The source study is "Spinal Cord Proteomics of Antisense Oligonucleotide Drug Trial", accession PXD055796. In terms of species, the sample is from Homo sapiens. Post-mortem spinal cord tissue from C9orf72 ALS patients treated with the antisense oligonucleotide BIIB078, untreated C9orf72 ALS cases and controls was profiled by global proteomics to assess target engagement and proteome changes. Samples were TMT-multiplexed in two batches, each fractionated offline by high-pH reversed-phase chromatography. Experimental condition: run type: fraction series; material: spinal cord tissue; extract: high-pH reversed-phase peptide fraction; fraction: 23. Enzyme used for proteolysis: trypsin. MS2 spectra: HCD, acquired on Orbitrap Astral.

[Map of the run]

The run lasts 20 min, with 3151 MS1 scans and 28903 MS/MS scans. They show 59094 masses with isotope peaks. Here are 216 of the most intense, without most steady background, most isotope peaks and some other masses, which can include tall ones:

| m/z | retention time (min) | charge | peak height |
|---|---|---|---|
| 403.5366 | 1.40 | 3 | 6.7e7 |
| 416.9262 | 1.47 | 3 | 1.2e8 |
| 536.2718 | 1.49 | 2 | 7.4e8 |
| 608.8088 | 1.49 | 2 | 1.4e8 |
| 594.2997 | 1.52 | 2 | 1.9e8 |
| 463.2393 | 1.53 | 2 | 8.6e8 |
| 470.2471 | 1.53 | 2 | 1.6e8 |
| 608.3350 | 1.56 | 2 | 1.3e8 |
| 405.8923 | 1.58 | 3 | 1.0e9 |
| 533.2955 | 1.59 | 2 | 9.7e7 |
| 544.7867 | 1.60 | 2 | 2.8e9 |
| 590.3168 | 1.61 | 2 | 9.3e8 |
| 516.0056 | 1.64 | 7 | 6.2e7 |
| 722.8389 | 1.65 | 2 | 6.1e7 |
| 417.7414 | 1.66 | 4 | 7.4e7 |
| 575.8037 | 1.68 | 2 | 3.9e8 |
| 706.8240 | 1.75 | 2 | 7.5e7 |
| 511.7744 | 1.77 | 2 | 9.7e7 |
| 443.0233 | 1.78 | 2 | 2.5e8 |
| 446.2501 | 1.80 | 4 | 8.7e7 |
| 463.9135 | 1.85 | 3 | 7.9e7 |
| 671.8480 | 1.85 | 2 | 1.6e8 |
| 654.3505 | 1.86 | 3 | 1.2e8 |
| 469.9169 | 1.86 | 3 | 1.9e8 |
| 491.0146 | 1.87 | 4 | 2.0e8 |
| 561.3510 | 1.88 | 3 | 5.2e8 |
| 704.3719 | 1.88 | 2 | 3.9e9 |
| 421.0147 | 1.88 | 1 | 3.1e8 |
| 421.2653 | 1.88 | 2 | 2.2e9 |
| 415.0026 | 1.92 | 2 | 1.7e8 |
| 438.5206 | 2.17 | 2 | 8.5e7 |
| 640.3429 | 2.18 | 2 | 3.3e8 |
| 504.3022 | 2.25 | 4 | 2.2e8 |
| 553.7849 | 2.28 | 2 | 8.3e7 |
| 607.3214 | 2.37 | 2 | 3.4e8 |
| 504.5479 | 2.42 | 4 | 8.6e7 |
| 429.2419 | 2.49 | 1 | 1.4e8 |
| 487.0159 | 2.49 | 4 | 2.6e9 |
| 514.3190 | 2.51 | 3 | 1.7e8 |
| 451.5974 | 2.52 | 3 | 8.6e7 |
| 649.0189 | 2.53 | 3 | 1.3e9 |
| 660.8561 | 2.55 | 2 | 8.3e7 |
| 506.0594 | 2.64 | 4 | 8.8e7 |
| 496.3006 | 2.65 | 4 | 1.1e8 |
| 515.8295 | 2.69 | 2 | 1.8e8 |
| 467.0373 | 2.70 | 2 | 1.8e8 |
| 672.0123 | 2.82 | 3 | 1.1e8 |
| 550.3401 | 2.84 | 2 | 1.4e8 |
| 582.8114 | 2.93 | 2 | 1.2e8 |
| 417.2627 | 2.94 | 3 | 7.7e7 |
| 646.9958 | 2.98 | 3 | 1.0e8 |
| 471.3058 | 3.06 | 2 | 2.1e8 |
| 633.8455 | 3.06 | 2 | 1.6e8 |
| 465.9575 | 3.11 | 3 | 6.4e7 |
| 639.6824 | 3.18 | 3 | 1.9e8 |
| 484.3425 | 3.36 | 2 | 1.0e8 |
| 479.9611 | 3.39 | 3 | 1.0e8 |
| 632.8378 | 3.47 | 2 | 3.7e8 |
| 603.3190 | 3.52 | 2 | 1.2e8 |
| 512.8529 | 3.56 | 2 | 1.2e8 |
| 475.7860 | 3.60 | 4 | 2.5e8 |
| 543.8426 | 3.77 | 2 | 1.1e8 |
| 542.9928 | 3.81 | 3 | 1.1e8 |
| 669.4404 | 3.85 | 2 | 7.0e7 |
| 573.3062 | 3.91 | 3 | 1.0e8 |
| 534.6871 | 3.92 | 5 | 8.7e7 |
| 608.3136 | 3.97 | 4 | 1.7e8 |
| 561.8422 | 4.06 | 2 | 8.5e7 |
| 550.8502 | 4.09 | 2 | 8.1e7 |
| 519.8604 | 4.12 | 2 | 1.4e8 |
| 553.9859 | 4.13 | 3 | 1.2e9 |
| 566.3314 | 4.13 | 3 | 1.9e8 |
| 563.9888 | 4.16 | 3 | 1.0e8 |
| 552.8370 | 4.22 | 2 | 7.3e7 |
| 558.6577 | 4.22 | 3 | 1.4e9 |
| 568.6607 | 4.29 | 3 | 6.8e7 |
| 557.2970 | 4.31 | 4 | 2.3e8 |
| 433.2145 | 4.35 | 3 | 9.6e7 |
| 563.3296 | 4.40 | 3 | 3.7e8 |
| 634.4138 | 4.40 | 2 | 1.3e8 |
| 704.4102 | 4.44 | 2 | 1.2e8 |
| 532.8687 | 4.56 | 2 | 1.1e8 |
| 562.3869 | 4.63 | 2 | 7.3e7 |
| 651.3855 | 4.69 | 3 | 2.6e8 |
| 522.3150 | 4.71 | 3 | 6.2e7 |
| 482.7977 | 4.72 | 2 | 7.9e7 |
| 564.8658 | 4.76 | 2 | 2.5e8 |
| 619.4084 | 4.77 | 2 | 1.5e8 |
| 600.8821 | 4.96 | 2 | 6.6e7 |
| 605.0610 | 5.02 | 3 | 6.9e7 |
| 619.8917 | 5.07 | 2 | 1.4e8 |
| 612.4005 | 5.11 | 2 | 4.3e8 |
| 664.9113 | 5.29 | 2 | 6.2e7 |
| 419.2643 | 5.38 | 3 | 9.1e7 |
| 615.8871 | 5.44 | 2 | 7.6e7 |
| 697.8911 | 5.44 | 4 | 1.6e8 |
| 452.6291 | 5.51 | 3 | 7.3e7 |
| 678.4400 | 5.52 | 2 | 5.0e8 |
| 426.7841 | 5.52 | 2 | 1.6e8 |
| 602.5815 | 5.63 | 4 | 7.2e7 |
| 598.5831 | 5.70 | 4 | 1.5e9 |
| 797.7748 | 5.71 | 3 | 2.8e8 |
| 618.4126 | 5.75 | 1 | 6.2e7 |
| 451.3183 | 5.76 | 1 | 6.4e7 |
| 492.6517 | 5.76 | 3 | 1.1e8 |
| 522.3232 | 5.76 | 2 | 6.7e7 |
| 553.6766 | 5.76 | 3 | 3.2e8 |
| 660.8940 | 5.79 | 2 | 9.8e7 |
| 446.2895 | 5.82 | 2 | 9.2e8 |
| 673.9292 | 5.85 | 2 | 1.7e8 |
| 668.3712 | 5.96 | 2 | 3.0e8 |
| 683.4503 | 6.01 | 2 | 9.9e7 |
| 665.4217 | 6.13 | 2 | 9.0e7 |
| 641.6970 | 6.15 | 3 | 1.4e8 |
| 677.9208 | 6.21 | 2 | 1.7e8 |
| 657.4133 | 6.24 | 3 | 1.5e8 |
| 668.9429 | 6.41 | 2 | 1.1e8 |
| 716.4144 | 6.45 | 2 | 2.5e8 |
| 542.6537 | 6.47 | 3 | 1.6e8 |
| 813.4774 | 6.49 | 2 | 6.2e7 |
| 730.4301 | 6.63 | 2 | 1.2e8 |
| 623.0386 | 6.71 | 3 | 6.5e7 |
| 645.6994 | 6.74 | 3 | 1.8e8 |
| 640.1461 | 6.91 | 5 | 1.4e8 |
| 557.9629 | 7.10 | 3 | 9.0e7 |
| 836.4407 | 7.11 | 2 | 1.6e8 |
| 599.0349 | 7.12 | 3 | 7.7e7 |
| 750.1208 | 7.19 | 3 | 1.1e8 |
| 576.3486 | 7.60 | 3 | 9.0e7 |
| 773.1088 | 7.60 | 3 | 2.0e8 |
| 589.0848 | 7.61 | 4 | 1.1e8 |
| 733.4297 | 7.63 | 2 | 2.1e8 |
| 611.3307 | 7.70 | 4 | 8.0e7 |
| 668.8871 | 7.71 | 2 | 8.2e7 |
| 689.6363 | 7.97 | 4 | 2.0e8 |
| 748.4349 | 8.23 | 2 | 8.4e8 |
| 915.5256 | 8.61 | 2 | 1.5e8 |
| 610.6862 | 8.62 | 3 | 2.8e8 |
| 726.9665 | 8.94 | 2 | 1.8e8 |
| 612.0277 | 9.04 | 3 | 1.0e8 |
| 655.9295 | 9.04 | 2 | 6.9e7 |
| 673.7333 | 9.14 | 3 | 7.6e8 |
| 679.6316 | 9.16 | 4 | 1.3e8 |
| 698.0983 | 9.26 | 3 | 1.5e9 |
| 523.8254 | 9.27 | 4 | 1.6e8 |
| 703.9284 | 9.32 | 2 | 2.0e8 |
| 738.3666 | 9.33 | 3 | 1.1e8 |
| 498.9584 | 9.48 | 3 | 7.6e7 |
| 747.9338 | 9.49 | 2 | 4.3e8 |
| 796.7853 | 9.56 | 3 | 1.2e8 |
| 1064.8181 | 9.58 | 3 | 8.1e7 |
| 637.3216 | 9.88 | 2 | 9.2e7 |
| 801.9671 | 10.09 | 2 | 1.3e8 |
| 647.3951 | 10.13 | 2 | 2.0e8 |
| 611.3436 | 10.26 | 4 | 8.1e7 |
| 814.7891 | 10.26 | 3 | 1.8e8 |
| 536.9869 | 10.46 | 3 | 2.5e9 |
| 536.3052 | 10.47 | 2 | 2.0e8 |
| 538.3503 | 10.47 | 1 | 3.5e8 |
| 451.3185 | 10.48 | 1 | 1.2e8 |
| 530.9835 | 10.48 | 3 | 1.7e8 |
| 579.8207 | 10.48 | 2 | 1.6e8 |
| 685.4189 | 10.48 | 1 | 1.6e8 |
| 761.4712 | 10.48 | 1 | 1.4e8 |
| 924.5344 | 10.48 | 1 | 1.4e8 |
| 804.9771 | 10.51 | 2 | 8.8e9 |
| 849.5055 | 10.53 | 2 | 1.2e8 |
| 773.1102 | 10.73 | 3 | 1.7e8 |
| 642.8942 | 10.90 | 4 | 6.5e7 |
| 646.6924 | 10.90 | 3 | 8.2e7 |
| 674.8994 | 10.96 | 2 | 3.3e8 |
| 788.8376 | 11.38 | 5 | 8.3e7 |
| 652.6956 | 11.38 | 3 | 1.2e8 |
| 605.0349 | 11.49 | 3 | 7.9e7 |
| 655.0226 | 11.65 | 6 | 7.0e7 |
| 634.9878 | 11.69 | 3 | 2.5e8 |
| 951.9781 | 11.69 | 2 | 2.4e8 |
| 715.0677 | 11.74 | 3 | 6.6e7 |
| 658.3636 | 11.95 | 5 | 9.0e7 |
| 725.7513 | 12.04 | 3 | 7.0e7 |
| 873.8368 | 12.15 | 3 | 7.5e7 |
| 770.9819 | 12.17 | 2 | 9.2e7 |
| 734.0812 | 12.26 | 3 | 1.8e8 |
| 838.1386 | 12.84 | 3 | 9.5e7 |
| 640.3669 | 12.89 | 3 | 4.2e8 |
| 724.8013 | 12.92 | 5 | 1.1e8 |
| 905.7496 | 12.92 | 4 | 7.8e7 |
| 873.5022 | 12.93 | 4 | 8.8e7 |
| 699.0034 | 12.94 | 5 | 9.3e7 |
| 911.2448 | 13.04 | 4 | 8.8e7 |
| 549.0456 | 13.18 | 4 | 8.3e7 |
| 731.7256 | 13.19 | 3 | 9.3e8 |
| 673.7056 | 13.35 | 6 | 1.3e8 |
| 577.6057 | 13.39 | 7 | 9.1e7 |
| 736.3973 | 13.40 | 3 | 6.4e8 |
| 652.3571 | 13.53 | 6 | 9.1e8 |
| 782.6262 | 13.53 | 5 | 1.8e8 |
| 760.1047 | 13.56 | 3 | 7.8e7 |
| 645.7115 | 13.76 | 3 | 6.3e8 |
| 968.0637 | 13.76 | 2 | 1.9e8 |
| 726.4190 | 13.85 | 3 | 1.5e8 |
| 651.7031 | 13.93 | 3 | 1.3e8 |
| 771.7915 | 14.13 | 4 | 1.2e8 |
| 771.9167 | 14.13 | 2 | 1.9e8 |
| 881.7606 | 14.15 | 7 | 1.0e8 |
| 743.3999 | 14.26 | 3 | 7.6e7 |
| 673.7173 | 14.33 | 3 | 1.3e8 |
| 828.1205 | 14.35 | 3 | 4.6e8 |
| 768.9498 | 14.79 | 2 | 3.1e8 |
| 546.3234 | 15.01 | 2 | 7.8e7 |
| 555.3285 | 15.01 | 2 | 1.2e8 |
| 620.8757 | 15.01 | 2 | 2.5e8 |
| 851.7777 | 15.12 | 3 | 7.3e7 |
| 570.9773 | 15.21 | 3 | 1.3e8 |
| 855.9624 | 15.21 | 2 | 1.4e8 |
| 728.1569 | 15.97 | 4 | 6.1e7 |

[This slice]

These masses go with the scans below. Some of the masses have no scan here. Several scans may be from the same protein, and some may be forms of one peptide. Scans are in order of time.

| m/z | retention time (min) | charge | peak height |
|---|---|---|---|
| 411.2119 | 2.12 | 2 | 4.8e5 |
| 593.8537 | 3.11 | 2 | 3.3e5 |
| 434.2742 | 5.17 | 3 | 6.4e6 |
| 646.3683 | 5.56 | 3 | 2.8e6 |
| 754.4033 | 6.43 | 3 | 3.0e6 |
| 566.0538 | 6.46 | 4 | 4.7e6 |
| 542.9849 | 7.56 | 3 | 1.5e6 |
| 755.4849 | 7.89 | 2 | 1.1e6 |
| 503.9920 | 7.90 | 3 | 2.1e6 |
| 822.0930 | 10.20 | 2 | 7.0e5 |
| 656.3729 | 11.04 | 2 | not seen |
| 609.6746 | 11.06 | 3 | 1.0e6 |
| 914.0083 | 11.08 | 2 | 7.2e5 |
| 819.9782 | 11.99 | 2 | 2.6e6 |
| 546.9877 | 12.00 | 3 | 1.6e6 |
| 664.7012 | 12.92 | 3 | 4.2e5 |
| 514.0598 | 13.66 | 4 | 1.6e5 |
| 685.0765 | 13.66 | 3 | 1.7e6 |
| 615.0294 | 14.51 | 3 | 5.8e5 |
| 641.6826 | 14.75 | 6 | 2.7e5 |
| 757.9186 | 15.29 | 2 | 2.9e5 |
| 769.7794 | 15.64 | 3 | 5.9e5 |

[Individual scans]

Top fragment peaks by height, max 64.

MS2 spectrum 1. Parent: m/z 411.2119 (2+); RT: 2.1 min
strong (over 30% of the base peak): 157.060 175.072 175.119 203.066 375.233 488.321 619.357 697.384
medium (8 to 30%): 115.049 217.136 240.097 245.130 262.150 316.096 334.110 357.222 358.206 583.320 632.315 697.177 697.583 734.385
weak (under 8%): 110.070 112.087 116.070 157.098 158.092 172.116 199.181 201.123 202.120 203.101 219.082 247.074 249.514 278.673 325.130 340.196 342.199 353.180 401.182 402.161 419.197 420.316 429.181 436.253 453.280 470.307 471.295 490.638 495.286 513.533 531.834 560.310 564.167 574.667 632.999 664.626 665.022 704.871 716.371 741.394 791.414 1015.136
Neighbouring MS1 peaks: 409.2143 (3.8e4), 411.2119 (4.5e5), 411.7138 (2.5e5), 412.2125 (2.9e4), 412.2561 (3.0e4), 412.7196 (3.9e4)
Interpretation: (ac)-M(ox)GSILSR
P(correct): 0.75
Source protein: E3 ubiquitin-protein ligase MGRN1 (MGRN1, O60291), if the peptide is right
Interpreted peaks: 175.119 [y1], 262.150 [y2], 375.233 [y3], 488.321 [y4], 247.074 [b2], 334.110 [b3], 158.092 [y1-NH3], 357.222 [y3-H2O], 358.206 [y3-NH3], 470.307 [y4-H2O], 471.295 [y4-NH3], 316.096 [b3-H2O], 429.181 [b4-H2O], 219.082 [a2], 112.087 [Imm-R-NH3]

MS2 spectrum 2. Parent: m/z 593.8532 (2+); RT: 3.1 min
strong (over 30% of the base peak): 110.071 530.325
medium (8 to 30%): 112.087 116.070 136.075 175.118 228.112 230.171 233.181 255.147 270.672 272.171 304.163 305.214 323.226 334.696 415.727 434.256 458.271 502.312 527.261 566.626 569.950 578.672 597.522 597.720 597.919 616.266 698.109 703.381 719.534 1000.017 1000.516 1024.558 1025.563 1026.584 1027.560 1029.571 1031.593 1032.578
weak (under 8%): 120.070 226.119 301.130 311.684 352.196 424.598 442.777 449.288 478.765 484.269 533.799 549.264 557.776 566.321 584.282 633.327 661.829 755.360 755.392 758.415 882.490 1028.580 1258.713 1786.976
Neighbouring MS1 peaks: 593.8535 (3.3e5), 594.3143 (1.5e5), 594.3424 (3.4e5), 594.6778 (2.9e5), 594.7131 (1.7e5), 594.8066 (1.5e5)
Interpretation: (tmtpro)-FNHLVPR
P(correct): 0.85
Source protein: Protein farnesyltransferase subunit beta (FNTB, P49356)
Interpreted peaks: 175.118 [y1], 272.171 [y2], 566.321 [b2], 703.381 [b3], 458.271 [b5^2], 255.147 [y2-NH3], 110.071 [Imm-H], 112.087 [Imm-R-NH3], 305.214 [whole tag]

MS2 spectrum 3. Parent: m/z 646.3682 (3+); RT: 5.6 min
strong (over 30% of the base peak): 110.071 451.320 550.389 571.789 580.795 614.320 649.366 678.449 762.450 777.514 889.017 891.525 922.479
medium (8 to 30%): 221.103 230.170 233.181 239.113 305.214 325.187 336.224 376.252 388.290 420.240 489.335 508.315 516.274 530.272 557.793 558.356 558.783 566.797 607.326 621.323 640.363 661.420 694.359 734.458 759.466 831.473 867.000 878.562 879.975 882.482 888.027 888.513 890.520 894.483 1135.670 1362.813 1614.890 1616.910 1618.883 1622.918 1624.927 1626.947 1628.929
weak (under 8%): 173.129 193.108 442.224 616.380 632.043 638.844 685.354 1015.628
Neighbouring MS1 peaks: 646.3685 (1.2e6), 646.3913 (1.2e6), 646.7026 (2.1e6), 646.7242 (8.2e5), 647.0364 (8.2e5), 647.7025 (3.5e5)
Interpretation: (tmtpro)-ALC(cam)LC(cam)HTVQVK(tmtpro)
P(correct): 0.99
Source protein: Phospholipid-transporting ATPase IH (ATP11A, P98196)
Interpreted peaks: 451.320 [y1], 550.389 [y2], 678.449 [y3], 777.514 [y4], 878.562 [y5], 1015.628 [y6], 508.315 [y6^2], 376.252 [b1], 489.335 [b2], 649.366 [b3], 762.450 [b4], 922.479 [b5], 530.272 [b6^2], 580.795 [b7^2], 694.359 [b9^2], 661.420 [y3-NH3], 571.789 [b7-H2O^2], 621.323 [b8-H2O^2], 685.354 [b9-H2O^2], 734.458 [a4], 894.483 [a5], 640.363 [precursor-H2O^3], 221.103 [internal HT-H2O], 239.113 [internal HT], 110.071 [Imm-H], 305.214 [whole tag]

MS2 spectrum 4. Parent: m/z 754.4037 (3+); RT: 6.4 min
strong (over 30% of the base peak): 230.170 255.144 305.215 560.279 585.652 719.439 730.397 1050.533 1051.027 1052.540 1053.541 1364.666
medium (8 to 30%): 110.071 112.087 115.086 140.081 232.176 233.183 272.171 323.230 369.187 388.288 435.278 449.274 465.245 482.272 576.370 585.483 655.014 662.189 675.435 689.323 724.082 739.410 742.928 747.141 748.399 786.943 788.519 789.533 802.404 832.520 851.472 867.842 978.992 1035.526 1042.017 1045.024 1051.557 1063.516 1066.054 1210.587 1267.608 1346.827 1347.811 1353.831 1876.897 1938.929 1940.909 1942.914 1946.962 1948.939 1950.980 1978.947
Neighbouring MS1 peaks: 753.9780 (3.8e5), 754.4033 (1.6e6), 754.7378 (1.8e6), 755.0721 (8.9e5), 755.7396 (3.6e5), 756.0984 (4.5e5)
Interpretation: (tmtpro)-C(cam)K(tmtpro)PGFFNLESSNPR
P(correct): 0.99
Source protein: Laminin subunit gamma-1 (LAMC1, P11047)
Interpreted peaks: 272.171 [y2], 560.279 [y5], 689.323 [y6], 802.404 [y7], 1063.516 [y9], 1210.587 [y10], 1267.608 [y11], 1364.666 [y12], 465.245 [b1], 449.274 [b2^2], 730.397 [b7^2], 786.943 [b8^2], 851.472 [b9^2], 255.144 [y2-NH3], 369.187 [y3-NH3], 1035.526 [b13-NH3^2], 748.399 [precursor-H2O^3], 112.087 [Imm-R-NH3], 305.215 [whole tag]
Looks chimeric with: (tmtpro)-TGIVLPNGK(tmtpro) [z=2] - 576.370 [b3], 675.435 [b4], 719.439 [y4], 788.519 [b5], 832.520 [y5]

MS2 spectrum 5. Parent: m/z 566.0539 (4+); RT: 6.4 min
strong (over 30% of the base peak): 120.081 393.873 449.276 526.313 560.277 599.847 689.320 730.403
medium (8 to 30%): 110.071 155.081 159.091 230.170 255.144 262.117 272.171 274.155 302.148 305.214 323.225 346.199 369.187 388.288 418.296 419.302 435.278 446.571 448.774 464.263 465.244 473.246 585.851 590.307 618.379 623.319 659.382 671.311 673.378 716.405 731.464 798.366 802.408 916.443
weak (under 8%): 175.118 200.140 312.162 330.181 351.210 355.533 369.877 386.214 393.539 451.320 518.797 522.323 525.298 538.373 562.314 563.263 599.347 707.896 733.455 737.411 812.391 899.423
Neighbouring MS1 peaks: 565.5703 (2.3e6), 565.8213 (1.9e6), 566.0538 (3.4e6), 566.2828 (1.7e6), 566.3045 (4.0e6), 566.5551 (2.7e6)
Same neutral mass as scan 4, in a different charge state and at about the same time. The peaks in common include scan 4's b1, b2^2, b7^2, y2, y5, y6 and y7.
Interpretation: (tmtpro)-C(cam)K(tmtpro)PGFFNLESSNPR
P(correct): 0.99
Source protein: Laminin subunit gamma-1 (LAMC1, P11047)
Interpreted peaks: 175.118 [y1], 272.171 [y2], 386.214 [y3], 473.246 [y4], 560.277 [y5], 689.320 [y6], 802.408 [y7], 916.443 [y8], 465.244 [b1], 449.276 [b2^2], 526.313 [b4^2], 599.847 [b5^2], 673.378 [b6^2], 730.403 [b7^2], 255.144 [y2-NH3], 369.187 [y3-NH3], 671.311 [y6-H2O], 899.423 [y8-NH3], 155.081 [internal PG], 262.117 [internal FN], 302.148 [internal PGF], 563.263 [internal PGFFN], 120.081 [Imm-F], 305.214 [whole tag]

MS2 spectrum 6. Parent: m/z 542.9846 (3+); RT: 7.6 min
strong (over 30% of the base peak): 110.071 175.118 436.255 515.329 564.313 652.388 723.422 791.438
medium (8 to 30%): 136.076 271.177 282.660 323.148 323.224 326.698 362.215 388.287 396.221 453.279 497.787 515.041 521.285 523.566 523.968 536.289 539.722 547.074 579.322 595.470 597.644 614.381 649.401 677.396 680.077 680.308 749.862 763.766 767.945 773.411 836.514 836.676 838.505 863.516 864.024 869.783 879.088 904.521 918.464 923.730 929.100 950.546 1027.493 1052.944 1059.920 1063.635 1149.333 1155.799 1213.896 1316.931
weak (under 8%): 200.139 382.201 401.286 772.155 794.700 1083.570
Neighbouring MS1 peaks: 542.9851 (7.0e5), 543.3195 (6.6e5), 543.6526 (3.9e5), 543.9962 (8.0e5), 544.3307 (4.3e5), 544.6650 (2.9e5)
Interpretation: (tmtpro)-MQLNLAHNILR
P(correct): 0.99
Source protein: Prolargin (PRELP, P51888)
Interpreted peaks: 175.118 [y1], 401.286 [y3], 515.329 [y4], 652.388 [y5], 326.698 [y5^2], 723.422 [y6], 362.215 [y6^2], 836.514 [y7], 950.546 [y8], 1063.635 [y9], 436.255 [b1], 564.313 [b2], 677.396 [b3], 791.438 [b4], 904.521 [b5], 271.177 [y2-NH3], 649.401 [a3], 323.148 [internal AHN], 110.071 [Imm-H]

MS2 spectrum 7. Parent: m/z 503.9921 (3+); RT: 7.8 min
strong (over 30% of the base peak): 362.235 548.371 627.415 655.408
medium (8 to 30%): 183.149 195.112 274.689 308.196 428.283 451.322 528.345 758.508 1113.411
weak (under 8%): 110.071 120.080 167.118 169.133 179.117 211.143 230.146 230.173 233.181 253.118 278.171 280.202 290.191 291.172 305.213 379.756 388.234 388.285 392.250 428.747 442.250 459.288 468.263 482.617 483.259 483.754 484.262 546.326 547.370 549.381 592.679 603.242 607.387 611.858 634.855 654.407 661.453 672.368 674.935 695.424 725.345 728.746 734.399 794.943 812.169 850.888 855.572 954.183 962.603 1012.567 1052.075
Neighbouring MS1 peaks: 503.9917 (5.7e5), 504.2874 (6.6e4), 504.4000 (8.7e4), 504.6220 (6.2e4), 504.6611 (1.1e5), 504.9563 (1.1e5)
Interpretation: (tmtpro)-GPPVPPLPK(tmtpro)
P(correct): 0.99
Source protein: Amphiphysin (AMPH, P49418)
Interpreted peaks: 451.322 [y1], 548.371 [y2], 274.689 [y2^2], 661.453 [y3], 758.508 [y4], 379.756 [y4^2], 428.283 [y5^2], 362.235 [b1], 459.288 [b2], 655.408 [b4], 962.603 [b7], 528.345 [a3], 627.415 [a4], 167.118 [internal PP-CO], 183.149 [internal PL-CO], 195.112 [internal PP], 211.143 [internal PL], 308.196 [internal PPL], 305.213 [whole tag]

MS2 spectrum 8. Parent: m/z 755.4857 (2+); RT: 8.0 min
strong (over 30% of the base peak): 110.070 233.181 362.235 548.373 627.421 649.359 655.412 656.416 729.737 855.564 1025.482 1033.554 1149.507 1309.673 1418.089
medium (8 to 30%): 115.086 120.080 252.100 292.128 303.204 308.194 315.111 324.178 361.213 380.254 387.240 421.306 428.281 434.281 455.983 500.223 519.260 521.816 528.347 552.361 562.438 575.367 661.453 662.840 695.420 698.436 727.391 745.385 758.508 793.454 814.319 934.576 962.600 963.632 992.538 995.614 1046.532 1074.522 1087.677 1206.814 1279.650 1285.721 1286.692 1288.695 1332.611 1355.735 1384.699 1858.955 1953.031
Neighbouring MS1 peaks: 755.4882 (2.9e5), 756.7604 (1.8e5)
Same neutral mass as scan 7, at another charge and at about the same time. The peaks in common include scan 7's b1, b4, b7, y2, y3, y4 and y5^2.
Interpretation: (tmtpro)-GPPVPPLPK(tmtpro)
P(correct): 0.98
Source protein: Amphiphysin (AMPH, P49418)
Interpreted peaks: 548.373 [y2], 661.453 [y3], 758.508 [y4], 855.564 [y5], 428.281 [y5^2], 362.235 [b1], 655.412 [b4], 962.600 [b7], 528.347 [a3], 308.194 [internal PPL]

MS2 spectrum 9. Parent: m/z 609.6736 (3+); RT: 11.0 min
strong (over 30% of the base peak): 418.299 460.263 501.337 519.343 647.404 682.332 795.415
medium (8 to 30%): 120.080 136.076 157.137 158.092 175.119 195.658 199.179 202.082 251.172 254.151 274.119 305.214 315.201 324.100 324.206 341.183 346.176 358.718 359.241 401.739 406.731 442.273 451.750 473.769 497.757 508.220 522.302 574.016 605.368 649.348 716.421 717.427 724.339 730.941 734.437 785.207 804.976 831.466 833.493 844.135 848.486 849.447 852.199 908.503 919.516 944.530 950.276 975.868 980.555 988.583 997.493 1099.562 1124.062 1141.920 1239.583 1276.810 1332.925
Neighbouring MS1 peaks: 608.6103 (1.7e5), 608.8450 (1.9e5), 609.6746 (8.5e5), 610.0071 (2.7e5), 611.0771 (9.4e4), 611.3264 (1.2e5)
Interpretation: (tmtpro)-ITQSNAILC(cam)YIAR
P(correct): 0.99
Source protein: Glutathione S-transferase Mu 4 (GSTM4, Q03013) (or a close relative)
Interpreted peaks: 175.119 [y1], 359.241 [y3], 522.302 [y4], 682.332 [y5], 795.415 [y6], 908.503 [y7], 418.299 [b1], 519.343 [b2], 647.404 [b3], 734.437 [b4], 848.486 [b5], 919.516 [b6], 158.092 [y1-NH3], 501.337 [b2-H2O], 716.421 [b4-H2O], 831.466 [b5-NH3], 202.082 [internal SN], 324.100 [internal C(cam)Y], 508.220 [internal C(cam)YIA], 136.076 [Imm-Y], 305.214 [whole tag]

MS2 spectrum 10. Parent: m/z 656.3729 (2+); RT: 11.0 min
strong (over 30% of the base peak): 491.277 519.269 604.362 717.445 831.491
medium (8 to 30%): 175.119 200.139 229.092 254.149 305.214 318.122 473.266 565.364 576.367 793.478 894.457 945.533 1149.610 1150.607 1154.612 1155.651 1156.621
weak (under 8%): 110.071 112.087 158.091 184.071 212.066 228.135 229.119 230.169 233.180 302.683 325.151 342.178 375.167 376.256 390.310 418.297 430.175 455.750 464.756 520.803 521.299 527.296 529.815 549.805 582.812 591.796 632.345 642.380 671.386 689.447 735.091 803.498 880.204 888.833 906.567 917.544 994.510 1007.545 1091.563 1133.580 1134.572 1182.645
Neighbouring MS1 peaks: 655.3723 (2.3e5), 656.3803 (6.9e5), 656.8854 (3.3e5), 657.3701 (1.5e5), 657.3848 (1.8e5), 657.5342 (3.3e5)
Interpretation: (tmtpro)-LFLDLAC(cam)R
P(correct): 0.95
Source protein: Ras-related protein Rab-30 (RAB30, Q15771)
Interpreted peaks: 175.119 [y1], 519.269 [y4], 894.457 [y7], 418.297 [b1], 565.364 [b2], 793.478 [b4], 906.567 [b5], 158.091 [y1-NH3], 318.122 [y2-NH3], 390.310 [a1], 112.087 [Imm-R-NH3], 305.214 [whole tag]

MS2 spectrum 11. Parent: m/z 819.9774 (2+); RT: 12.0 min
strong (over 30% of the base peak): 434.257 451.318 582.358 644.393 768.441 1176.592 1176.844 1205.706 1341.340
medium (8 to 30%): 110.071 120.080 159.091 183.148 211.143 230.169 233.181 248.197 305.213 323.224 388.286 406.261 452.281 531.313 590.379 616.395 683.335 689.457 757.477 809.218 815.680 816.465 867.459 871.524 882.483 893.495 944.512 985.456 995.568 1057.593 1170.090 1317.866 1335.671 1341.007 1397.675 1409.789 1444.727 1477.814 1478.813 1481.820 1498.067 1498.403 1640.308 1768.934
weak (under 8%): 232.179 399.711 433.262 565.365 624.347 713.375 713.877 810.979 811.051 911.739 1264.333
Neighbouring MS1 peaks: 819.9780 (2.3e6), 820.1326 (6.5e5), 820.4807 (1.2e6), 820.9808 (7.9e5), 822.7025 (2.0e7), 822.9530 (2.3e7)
Interpretation: (tmtpro)-EPLLNWMK(tmtpro)
P(correct): 0.99
Source protein: Endoplasmin (HSP90B1, P14625)
Interpreted peaks: 451.318 [y1], 582.358 [y2], 768.441 [y3], 882.483 [y4], 995.568 [y5], 1205.706 [y7], 434.257 [b1], 531.313 [b2], 644.393 [b3], 757.477 [b4], 871.524 [b5], 1057.593 [b6], 406.261 [a1], 616.395 [a3], 810.979 [precursor-H2O^2], 183.148 [internal PL-CO], 211.143 [internal PL], 624.347 [internal PLLNW], 159.091 [Imm-W], 305.213 [whole tag]

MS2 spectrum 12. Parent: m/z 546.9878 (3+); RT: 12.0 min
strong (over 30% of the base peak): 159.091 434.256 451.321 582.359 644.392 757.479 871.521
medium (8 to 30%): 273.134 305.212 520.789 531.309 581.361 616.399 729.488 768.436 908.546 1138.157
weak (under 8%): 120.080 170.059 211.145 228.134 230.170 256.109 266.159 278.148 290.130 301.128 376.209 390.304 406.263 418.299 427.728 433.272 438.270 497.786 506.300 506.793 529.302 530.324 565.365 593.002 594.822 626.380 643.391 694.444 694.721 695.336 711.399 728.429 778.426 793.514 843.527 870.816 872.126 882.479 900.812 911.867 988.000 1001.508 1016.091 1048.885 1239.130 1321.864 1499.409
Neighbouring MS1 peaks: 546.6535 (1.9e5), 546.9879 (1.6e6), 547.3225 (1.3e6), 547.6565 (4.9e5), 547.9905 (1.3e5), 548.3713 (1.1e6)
Same neutral mass as scan 11, in a different charge state and at about the same time. Recurring here: scan 11's b2, b3, b4, b5, y1, y2, y3 and y4.
Interpretation: (tmtpro)-EPLLNWMK(tmtpro)
P(correct): 0.99
Source protein: Endoplasmin (HSP90B1, P14625)
Interpreted peaks: 451.321 [y1], 582.359 [y2], 768.436 [y3], 882.479 [y4], 434.256 [b1], 531.309 [b2], 644.392 [b3], 757.479 [b4], 871.521 [b5], 376.209 [y3-NH3^2], 626.380 [b3-H2O], 406.263 [a1], 616.399 [a3], 843.527 [a5], 211.145 [internal PL], 228.134 [internal LN], 273.134 [internal NW-CO], 301.128 [internal NW], 438.270 [internal PLLN], 159.091 [Imm-W], 305.212 [whole tag]

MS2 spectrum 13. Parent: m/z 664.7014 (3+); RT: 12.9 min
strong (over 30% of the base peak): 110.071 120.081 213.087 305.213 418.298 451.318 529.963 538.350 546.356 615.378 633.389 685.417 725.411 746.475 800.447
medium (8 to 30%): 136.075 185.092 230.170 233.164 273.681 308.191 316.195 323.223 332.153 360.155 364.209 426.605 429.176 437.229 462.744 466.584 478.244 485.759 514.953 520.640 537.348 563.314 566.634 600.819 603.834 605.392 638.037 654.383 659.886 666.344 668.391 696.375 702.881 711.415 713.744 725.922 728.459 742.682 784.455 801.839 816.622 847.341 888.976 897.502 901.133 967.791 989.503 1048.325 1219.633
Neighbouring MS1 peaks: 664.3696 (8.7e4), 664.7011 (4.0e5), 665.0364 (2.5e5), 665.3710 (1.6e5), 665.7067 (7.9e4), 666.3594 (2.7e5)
Interpretation: (tmtpro)-LQSLFDSPDFSK(tmtpro)
P(correct): 0.99
Source protein: Pigment epithelium-derived factor (SERPINF1, P36955)
Interpreted peaks: 451.318 [y1], 538.350 [y2], 685.417 [y3], 800.447 [y4], 897.502 [y5], 418.298 [b1], 546.356 [b2], 633.389 [b3], 746.475 [b4], 668.391 [y3-NH3], 615.378 [b3-H2O], 728.459 [b4-H2O], 605.392 [a3], 360.155 [internal PDF], 120.081 [Imm-F], 305.213 [whole tag]

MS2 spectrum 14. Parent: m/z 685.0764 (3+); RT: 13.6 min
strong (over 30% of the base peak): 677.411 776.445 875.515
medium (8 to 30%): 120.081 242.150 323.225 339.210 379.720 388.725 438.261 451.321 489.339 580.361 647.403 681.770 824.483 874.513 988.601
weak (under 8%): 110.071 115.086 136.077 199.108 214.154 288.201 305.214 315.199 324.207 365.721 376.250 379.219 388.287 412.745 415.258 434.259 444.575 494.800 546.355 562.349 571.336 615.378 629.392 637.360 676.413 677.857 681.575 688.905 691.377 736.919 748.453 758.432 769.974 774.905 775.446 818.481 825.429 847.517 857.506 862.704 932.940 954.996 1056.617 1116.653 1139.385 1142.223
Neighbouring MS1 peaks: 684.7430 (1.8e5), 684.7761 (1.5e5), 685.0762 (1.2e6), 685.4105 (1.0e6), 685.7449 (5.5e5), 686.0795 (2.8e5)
Interpretation: (tmtpro)-ALGTEVIQLFPEK(tmtpro)
P(correct): 0.99
Source protein: Apoptosis-inducing factor 1, mitochondrial (AIFM1, O95831)
Interpreted peaks: 451.321 [y1], 580.361 [y2], 677.411 [y3], 339.210 [y3^2], 824.483 [y4], 412.745 [y4^2], 376.250 [b1], 489.339 [b2], 546.355 [b3], 647.403 [b4], 776.445 [b5], 875.515 [b6], 988.601 [b7], 1116.653 [b8], 562.349 [y2-H2O], 629.392 [b4-H2O], 758.432 [b5-H2O], 857.506 [b6-H2O], 748.453 [a5], 847.517 [a6], 214.154 [internal IQ-CO], 242.150 [internal IQ], 120.081 [Imm-F], 305.214 [whole tag]

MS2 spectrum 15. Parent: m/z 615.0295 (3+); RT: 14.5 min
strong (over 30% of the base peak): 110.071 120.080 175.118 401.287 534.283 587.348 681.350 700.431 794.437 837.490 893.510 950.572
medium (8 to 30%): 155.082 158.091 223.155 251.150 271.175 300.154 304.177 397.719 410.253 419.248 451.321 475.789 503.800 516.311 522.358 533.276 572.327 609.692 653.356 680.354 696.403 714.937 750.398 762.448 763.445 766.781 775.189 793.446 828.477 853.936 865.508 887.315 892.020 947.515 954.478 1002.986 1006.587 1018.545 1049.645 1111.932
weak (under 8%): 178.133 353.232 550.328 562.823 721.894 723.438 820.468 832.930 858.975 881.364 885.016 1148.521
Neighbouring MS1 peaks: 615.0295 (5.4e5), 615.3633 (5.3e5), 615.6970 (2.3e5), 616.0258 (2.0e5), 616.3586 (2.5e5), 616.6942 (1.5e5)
Interpretation: (tmtpro)-NDFLVLHLADLIR
P(correct): 0.99
Source protein: HEAT repeat-containing protein 5A (HEATR5A, Q86XA9)
Interpreted peaks: 175.118 [y1], 401.287 [y3], 516.311 [y4], 587.348 [y5], 700.431 [y6], 837.490 [y7], 419.248 [y7^2], 950.572 [y8], 475.789 [y8^2], 1049.645 [y9], 534.283 [b2], 681.350 [b3], 794.437 [b4], 893.510 [b5], 1006.587 [b6], 572.327 [b7^2], 721.894 [b10^2], 158.091 [y1-NH3], 271.175 [y2-NH3], 820.468 [y7-NH3], 653.356 [a3], 865.508 [a5], 223.155 [internal LH-CO], 251.150 [internal LH], 300.154 [internal LAD], 110.071 [Imm-H], 120.080 [Imm-F]

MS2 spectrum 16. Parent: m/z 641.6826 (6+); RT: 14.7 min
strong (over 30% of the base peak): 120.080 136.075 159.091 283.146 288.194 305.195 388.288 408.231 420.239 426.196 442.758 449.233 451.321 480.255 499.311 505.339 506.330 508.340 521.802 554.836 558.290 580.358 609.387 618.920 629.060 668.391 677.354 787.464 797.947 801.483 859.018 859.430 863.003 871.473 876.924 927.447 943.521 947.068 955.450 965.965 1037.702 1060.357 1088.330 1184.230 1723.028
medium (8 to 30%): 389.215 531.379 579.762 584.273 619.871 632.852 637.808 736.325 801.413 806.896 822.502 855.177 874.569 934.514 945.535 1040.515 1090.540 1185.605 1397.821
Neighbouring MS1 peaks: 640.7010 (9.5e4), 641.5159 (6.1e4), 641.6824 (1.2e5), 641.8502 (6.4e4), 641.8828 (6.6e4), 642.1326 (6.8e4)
Interpretation: (tmtpro)-SIYFQPPSFYVSAQDLPHIENGGVAVLTGK(tmtpro) via the M+2 peak
P(correct): 0.60
Source protein: Apoptosis-inducing factor 1, mitochondrial (AIFM1, O95831), if the peptide is right
Interpreted peaks: 451.321 [y1], 508.340 [y2], 609.387 [y3], 305.195 [y3^2], 505.339 [b2], 668.391 [b3], 943.521 [b5], 874.569 [y6-H2O], 120.080 [Imm-F], 136.075 [Imm-Y]

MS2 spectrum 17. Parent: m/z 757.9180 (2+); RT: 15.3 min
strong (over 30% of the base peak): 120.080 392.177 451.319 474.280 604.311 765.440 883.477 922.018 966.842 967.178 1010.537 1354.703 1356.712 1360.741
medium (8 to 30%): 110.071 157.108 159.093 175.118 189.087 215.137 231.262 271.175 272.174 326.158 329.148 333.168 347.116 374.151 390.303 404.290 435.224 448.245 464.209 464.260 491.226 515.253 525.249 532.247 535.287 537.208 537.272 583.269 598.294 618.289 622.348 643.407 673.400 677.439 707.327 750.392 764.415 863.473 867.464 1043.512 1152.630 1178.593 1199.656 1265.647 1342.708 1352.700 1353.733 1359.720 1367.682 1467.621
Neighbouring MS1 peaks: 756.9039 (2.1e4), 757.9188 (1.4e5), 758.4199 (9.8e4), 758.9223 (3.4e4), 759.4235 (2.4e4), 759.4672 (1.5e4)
Interpretation: (tmtpro)-AEFIFEWLR
P(correct): 0.98
Source protein: HEAT repeat-containing protein 5A (HEATR5A, Q86XA9)
Interpreted peaks: 175.118 [y1], 474.280 [y3], 750.392 [y5], 863.473 [y6], 1010.537 [y7], 765.440 [b4], 157.108 [y1-H2O], 271.175 [y2-NH3], 120.080 [Imm-F], 159.093 [Imm-W]

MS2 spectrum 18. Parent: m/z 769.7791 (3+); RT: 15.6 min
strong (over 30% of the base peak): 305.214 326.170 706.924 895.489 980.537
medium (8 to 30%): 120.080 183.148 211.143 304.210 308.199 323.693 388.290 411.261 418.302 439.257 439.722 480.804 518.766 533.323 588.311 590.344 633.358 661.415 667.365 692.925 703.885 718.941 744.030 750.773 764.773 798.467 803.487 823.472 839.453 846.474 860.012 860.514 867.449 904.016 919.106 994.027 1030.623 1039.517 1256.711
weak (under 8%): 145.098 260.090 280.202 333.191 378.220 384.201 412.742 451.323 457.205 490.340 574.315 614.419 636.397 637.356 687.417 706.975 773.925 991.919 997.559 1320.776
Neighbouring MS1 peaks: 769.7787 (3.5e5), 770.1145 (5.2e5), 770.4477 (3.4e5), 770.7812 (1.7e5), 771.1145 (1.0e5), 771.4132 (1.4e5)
Interpretation: (tmtpro)-LDGNYLK(tmtpro)PPIPLDLM
P(correct): 0.99
Source protein: Prolargin (PRELP, P51888)
Interpreted peaks: 588.311 [y5], 895.489 [y8], 418.302 [b1], 533.323 [b2], 590.344 [b3], 867.449 [b5], 980.537 [b6], 706.924 [b7^2], 860.514 [b10^2], 839.453 [a5], 326.170 [internal PLD], 633.358 [internal PPIPLD], 305.214 [whole tag]

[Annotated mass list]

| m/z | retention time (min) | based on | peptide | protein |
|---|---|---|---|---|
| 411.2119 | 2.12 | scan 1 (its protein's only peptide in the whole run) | (ac)-M(ox)GSILSR (uncertain) | MGRN1, if the peptide is right (rests on one peptide) |
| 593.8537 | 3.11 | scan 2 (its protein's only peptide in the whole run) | (tmtpro)-FNHLVPR | FNTB (rests on one peptide) |
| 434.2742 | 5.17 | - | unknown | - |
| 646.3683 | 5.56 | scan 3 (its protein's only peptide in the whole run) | (tmtpro)-ALC(cam)LC(cam)HTVQVK(tmtpro) | ATP11A (rests on one peptide) |
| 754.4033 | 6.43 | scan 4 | (tmtpro)-C(cam)K(tmtpro)PGFFNLESSNPR | LAMC1 |
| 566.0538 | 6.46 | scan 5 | (tmtpro)-C(cam)K(tmtpro)PGFFNLESSNPR | LAMC1 |
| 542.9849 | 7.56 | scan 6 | (tmtpro)-MQLNLAHNILR | PRELP |
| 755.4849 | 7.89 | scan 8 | (tmtpro)-GPPVPPLPK(tmtpro) | AMPH |
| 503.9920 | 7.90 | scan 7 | (tmtpro)-GPPVPPLPK(tmtpro) | AMPH |
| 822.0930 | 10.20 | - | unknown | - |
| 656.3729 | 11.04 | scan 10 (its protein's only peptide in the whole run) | (tmtpro)-LFLDLAC(cam)R | RAB30 (rests on one peptide) |
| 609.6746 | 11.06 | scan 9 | (tmtpro)-ITQSNAILC(cam)YIAR | GSTM4 (or a close relative) |
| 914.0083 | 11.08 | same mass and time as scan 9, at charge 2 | (tmtpro)-ITQSNAILC(cam)YIAR | GSTM4 (or a close relative) |
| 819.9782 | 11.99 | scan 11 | (tmtpro)-EPLLNWMK(tmtpro) | HSP90B1 |
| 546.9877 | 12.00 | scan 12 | (tmtpro)-EPLLNWMK(tmtpro) | HSP90B1 |
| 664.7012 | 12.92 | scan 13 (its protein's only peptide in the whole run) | (tmtpro)-LQSLFDSPDFSK(tmtpro) | SERPINF1 (rests on one peptide) |
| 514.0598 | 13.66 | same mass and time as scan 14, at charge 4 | (tmtpro)-ALGTEVIQLFPEK(tmtpro) | AIFM1 |
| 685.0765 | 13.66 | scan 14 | (tmtpro)-ALGTEVIQLFPEK(tmtpro) | AIFM1 |
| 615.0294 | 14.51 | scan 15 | (tmtpro)-NDFLVLHLADLIR | HEATR5A |
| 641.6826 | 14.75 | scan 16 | (tmtpro)-SIYFQPPSFYVSAQDLPHIENGGVAVLTGK(tmtpro) via the M+2 peak (uncertain) | AIFM1, if the peptide is right |
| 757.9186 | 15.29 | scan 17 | (tmtpro)-AEFIFEWLR | HEATR5A |
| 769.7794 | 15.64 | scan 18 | (tmtpro)-LDGNYLK(tmtpro)PPIPLDLM | PRELP |

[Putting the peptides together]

- Scans 6 and 18: 2 peptides of Prolargin (PRELP, P51888). These scans cover residues 224-234 and 357-371 of its 382 residues.
- Scans 15 and 17: 2 peptides of HEAT repeat-containing protein 5A (HEATR5A, Q86XA9). These scans cover residues 23-31 and 1257-1269 of its 2040 residues.